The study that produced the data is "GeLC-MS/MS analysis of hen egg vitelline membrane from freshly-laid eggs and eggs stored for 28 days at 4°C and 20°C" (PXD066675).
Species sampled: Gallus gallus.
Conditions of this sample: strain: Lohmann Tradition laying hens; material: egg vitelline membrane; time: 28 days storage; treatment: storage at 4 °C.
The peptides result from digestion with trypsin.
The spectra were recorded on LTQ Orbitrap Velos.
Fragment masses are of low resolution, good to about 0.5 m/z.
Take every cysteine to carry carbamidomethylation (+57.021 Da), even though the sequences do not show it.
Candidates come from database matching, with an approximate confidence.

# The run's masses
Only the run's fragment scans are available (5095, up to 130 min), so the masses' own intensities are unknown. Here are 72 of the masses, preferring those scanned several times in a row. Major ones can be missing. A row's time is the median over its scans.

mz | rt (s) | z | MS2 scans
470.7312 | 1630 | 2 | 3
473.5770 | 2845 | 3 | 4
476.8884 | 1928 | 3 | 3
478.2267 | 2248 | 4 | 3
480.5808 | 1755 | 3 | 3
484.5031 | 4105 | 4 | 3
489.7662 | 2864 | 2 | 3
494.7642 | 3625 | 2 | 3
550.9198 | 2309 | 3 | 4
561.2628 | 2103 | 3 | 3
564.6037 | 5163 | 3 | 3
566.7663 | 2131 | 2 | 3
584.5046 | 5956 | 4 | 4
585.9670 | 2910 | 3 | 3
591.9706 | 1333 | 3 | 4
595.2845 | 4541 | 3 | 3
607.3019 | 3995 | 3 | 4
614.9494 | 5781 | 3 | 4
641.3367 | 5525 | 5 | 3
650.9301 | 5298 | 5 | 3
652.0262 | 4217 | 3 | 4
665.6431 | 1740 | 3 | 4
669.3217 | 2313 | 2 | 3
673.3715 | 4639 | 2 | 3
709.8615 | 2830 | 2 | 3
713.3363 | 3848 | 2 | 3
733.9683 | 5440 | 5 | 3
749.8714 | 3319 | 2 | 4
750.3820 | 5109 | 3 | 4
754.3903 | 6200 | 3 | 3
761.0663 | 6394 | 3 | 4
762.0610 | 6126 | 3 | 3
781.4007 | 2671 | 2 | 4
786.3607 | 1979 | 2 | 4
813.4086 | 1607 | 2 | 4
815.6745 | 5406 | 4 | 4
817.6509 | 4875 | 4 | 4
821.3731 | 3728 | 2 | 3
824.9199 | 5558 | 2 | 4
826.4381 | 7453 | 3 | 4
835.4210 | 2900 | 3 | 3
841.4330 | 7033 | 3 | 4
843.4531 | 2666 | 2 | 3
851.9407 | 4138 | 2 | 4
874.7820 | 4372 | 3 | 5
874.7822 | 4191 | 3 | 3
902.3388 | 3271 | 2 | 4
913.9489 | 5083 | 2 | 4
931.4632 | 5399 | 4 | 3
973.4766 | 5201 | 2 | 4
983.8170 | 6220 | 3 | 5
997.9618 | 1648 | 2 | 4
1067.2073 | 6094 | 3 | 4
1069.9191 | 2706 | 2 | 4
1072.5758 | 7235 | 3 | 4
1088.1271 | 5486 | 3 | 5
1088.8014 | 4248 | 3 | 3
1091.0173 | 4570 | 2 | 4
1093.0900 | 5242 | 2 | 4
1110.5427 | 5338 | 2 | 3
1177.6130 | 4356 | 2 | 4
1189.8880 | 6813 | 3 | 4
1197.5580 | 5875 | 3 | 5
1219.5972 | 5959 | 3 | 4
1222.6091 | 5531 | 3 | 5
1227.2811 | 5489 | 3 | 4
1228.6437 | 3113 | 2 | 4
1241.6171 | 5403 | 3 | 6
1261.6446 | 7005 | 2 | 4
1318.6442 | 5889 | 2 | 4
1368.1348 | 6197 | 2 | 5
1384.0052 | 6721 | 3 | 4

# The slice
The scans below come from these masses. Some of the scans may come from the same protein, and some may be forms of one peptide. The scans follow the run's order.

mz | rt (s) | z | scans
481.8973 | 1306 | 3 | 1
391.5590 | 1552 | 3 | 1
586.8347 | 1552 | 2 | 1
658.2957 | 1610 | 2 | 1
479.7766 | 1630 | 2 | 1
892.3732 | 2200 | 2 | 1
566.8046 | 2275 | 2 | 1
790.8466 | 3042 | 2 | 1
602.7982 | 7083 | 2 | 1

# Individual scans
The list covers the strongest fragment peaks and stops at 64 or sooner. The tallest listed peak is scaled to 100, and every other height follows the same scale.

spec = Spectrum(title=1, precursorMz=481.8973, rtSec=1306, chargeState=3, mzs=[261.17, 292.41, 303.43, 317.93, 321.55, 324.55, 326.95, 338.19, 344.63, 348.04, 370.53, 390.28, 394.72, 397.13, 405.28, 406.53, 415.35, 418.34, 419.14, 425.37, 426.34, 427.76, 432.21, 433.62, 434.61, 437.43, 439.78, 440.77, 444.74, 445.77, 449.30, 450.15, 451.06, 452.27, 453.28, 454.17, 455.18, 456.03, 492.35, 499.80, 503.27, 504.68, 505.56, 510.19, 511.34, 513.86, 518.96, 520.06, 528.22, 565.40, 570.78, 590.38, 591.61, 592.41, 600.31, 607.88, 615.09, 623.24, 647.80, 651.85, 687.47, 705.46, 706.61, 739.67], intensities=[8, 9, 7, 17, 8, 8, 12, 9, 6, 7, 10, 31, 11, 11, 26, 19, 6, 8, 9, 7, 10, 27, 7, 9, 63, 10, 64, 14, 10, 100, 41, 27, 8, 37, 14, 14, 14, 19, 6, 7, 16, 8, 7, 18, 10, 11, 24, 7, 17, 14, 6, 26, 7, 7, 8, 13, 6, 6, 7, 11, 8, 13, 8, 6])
Best hit: KYISCSDSLENK, probability 99%
From: Mucin-6 (MUC6, F1NBL0)
Explained peaks: 261.17 = y2, 326.95 = b5++, 390.28 = y3, 405.28 = b3, 427.76 = b7++, 492.35 = b4, 503.27 = y4, 590.38 = y5, 592.41 = b10++, 705.46 = y6

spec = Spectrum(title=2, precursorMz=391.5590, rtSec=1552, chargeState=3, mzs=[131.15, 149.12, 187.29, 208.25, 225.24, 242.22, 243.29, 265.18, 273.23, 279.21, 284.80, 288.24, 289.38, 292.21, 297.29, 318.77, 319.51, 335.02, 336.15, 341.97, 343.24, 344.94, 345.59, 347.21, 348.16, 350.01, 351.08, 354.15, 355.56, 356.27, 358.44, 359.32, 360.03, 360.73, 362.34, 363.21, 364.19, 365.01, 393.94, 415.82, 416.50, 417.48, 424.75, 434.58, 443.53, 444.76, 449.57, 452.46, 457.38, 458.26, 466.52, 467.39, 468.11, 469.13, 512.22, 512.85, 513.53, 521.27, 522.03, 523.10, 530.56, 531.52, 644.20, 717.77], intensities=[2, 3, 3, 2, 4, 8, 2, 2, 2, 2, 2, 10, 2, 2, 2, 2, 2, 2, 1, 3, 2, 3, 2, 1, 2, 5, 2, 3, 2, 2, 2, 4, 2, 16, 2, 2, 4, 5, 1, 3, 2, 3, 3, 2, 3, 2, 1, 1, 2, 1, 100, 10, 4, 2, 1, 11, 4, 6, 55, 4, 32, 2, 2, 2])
Best hit: LQTLGDKELR, probability 99%
From: Transforming growth factor-beta-induced protein ig-h3 (O42390)
Explained peaks: 242.22 = b2, 288.24 = y2, 359.32 = y6++, 415.82 = y7++, 466.52 = y8++, 530.56 = y9++

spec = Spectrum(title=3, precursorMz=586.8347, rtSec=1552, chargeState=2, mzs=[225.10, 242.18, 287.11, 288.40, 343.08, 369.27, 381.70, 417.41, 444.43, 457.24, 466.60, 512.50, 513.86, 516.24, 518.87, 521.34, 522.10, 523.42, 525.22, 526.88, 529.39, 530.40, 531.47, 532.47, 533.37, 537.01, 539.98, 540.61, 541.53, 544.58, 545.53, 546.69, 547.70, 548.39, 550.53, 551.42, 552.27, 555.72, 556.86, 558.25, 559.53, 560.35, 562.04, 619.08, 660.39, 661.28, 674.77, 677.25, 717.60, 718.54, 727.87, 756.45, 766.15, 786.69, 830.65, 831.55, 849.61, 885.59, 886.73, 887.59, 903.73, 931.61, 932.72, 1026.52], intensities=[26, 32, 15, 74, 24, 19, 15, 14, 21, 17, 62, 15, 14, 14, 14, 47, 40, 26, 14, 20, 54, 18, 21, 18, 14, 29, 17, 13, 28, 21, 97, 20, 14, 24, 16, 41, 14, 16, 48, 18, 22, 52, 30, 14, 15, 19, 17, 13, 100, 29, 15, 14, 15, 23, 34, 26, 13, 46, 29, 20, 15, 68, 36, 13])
The same neutral mass as scan 2, in a different charge state and at about the same time. Recurring here: that scan's b2, y2 and y8++.
Best hit: LQTLGDKELR, probability 99%
From: Transforming growth factor-beta-induced protein ig-h3 (O42390)
Explained peaks: 242.18 = b2, 288.40 = y2, 417.41 = y3, 466.60 = y8++, 545.53 = y4, 546.69 = y4 M+1, 660.39 = y5, 717.60 = y6, 718.54 = y6 M+1, 756.45 = b7, 830.65 = y7, 885.59 = b8, 886.73 = b8 M+1, 931.61 = y8, 932.72 = y8 M+1

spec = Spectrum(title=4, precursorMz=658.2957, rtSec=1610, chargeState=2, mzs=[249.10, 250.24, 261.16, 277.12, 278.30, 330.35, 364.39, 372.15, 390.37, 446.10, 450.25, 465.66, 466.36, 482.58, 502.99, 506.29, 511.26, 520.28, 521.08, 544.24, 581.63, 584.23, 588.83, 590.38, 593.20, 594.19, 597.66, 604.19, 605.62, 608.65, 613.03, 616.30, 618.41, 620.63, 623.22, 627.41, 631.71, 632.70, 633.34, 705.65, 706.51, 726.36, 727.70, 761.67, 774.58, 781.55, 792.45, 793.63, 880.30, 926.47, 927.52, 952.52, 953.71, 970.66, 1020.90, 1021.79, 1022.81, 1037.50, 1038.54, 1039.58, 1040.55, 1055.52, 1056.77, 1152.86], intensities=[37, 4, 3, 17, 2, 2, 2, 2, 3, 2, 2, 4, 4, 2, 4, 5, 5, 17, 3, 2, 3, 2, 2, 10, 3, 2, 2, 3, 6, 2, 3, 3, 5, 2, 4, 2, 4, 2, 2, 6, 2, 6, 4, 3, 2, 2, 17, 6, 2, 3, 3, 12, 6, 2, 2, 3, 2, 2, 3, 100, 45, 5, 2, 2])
Against scan 1, this peptide measures about 128.09 Da lighter. Recurring here: that scan's y2, y3 and y5. Shifted by that mass: that scan's b3 to 277.12 (b2 here).
Best hit: YISCSDSLENK, probability 99%
From: Mucin-6 (MUC6, F1NBL0)
Explained peaks: 249.10 = a2, 261.16 = y2, 277.12 = b2, 390.37 = y3, 506.29 = b4-H2O, 520.28 = y9++, 590.38 = y5, 726.36 = b6, 792.45 = y7, 793.63 = y7 M+1, 926.47 = b8, 952.52 = y8, 953.71 = y8 M+1, 1037.50 = b9-H2O, 1039.58 = y9, 1040.55 = y9 M+1, 1055.52 = b9

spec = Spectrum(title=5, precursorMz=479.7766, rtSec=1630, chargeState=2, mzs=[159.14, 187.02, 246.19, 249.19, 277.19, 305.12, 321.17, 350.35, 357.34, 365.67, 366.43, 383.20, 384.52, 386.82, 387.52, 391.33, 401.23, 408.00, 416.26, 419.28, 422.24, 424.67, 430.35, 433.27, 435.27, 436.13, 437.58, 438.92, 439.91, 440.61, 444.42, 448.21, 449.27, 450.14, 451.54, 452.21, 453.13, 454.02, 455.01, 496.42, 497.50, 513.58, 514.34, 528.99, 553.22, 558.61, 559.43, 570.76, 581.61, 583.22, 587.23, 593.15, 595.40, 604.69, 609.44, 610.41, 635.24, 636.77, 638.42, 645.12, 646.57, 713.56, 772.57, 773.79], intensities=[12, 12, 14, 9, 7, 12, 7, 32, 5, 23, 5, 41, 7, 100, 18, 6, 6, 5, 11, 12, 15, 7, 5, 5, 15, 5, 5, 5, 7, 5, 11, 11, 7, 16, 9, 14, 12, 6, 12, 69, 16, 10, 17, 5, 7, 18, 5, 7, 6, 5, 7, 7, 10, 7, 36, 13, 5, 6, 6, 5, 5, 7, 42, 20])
Best hit: SVYILHAR, probability 99%
From: Zona pellucida glycoprotein 1 (ZP1, A0A8V0Z7G6)
Explained peaks: 159.14 = a2, 187.02 = b2, 246.19 = y2, 350.35 = b3, 383.20 = y3, 386.82 = y6++, 496.42 = y4, 497.50 = y4 M+1, 609.44 = y5, 610.41 = y5 M+1, 713.56 = b6, 772.57 = y6

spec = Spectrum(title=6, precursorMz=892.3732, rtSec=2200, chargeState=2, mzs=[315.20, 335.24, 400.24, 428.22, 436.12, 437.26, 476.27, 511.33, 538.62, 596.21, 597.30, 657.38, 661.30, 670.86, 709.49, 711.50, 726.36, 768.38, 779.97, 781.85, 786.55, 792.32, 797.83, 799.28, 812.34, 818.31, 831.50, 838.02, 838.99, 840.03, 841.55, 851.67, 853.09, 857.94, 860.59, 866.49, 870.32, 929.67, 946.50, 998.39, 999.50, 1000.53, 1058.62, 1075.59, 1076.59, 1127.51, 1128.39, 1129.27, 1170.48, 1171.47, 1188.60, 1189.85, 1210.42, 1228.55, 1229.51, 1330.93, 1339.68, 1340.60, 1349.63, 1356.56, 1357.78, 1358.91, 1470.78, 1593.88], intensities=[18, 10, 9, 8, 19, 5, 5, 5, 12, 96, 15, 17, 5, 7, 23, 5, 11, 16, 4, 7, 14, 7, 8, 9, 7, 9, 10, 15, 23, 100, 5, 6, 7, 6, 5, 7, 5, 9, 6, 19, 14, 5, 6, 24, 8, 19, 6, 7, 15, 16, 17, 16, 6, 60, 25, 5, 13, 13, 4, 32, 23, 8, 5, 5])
Best hit: GEQIQTECEICTCR, probability 99%
From: Mucin-6 (MUC6, F1NBL0)
Explained peaks: 315.20 = b3, 335.24 = y2, 400.24 = a4, 428.22 = b4, 436.12 = y3, 437.26 = y3 M+1, 596.21 = y4, 597.30 = y4 M+1, 657.38 = b6, 709.49 = y5, 726.36 = y11-H2O++, 768.38 = b7-H2O, 786.55 = b7, 799.28 = y12++, 946.50 = b8, 998.39 = y7, 999.50 = y7 M+1, 1058.62 = b9-NH3, 1075.59 = b9, 1076.59 = b9 M+1, 1127.51 = y8, 1128.39 = y8 M+1, 1170.48 = b10-H2O, 1171.47 = b10-NH3, 1188.60 = b10, 1210.42 = y9-H2O, 1228.55 = y9, 1229.51 = y9 M+1, 1339.68 = y10-NH3, 1340.60 = y10-NH3 M+1, 1356.56 = y10

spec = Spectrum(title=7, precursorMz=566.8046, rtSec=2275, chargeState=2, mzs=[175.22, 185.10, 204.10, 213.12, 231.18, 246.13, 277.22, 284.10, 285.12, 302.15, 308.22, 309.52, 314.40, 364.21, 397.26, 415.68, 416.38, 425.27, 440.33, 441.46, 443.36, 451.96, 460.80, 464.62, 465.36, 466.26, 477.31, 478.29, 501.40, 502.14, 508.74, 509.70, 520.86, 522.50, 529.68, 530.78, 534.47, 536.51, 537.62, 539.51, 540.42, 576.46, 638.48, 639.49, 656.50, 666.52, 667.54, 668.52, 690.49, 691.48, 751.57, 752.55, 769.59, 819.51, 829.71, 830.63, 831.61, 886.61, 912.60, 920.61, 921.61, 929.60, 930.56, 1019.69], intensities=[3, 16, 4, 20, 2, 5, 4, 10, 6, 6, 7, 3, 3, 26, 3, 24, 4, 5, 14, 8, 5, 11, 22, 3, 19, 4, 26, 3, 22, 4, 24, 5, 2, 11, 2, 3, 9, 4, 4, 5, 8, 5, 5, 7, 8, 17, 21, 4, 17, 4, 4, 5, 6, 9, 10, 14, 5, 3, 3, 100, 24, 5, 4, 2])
Best hit: IVTENVICGK, probability 99%
From: Mucin-6 (MUC6, F1NBL0)
Explained peaks: 204.10 = y2, 213.12 = b2, 314.40 = b3, 364.21 = y3, 425.27 = b4-H2O, 443.36 = b4, 451.96 = y8-H2O++, 460.80 = y8++, 477.31 = y4, 478.29 = y4 M+1, 501.40 = y9-H2O++, 540.42 = b5-NH3, 576.46 = y5, 638.48 = b6-H2O, 639.49 = b6-NH3, 656.50 = b6, 690.49 = y6, 691.48 = y6 M+1, 751.57 = b7-H2O, 752.55 = b7-NH3, 769.59 = b7, 819.51 = y7, 912.60 = b8-NH3, 920.61 = y8, 921.61 = y8 M+1, 929.60 = b8, 930.56 = b8 M+1, 1019.69 = y9

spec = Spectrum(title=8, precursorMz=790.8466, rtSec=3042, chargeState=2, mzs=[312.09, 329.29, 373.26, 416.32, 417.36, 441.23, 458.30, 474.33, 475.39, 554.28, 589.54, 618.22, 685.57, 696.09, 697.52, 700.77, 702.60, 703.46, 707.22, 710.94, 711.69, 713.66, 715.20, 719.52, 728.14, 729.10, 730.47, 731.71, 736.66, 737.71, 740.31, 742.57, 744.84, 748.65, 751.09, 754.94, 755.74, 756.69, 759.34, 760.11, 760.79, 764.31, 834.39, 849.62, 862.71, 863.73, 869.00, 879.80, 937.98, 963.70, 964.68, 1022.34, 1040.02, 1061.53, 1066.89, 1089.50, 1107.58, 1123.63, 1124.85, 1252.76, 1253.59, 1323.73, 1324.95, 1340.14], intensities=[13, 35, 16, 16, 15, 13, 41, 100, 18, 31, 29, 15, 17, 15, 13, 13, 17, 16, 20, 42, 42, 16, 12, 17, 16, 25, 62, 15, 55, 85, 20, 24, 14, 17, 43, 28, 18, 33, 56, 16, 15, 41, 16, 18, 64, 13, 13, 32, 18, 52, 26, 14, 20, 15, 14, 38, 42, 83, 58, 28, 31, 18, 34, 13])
Best hit: CPAECTCLDTVVR, probability 99%
From: Slit homolog 2 protein (SLIT2, A0A8V0YDQ7)
Explained peaks: 329.29 = b3, 458.30 = b4, 474.33 = y4, 475.39 = y4 M+1, 589.54 = y5, 685.57 = y6-NH3, 702.60 = y6, 710.94 = y12++, 719.52 = b6, 862.71 = y7, 863.73 = y7 M+1, 963.70 = y8, 964.68 = y8 M+1, 1107.58 = b9, 1123.63 = y9, 1252.76 = y10, 1323.73 = y11

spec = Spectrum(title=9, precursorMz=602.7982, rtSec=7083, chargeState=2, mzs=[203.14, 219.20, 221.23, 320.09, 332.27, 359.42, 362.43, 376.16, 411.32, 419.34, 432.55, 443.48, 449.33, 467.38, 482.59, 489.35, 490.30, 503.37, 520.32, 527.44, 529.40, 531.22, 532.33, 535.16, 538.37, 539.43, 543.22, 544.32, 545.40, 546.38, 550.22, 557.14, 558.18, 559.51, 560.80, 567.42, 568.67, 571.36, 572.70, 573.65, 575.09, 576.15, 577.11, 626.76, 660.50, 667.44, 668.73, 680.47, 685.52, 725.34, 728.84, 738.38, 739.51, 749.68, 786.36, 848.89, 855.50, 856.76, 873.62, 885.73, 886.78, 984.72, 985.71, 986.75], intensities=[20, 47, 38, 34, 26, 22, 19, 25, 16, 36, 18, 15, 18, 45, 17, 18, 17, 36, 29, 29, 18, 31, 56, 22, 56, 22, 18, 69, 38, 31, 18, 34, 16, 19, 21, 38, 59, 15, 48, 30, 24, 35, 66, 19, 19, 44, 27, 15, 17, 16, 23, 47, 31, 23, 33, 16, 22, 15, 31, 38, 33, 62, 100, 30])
Best hit: FAISTFAFVDS, probability 99%
From: Zona pellucida glycoprotein 1 (ZP1, A0A8V0Z7G6)
Explained peaks: 203.14 = y2-H2O, 219.20 = b2, 221.23 = y2, 320.09 = y3, 332.27 = b3, 419.34 = b4, 449.33 = y4-H2O, 467.38 = y4, 520.32 = b5 or y5-H2O, 538.37 = y5, 539.43 = y5 M+1, 667.44 = b6, 685.52 = y6, 738.38 = b7, 786.36 = y7, 855.50 = y8-H2O, 873.62 = y8, 885.73 = b8, 984.72 = b9

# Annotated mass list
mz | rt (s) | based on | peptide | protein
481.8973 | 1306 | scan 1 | KYISCSDSLENK | MUC6
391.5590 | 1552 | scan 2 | LQTLGDKELR | Transforming growth factor-beta-induced protein ig-h3 (O42390)
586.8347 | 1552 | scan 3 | LQTLGDKELR | Transforming growth factor-beta-induced protein ig-h3 (O42390)
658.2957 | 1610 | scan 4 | YISCSDSLENK | MUC6
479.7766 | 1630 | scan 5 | SVYILHAR | ZP1
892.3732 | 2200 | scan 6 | GEQIQTECEICTCR | MUC6
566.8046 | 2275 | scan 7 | IVTENVICGK | MUC6
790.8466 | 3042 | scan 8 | CPAECTCLDTVVR | SLIT2
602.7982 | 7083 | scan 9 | FAISTFAFVDS | ZP1

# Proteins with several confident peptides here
- Scans 1, 4, 6 and 7: 4 peptides of Mucin-6 (MUC6, F1NBL0). These scans cover residues 724-735, 794-807 and 865-874 of its 1185 residues.
- Scans 5 and 9: 2 peptides of Zona pellucida glycoprotein 1 (ZP1, A0A8V0Z7G6). These scans cover residues 779-786 and 919-929 of its 1100 residues.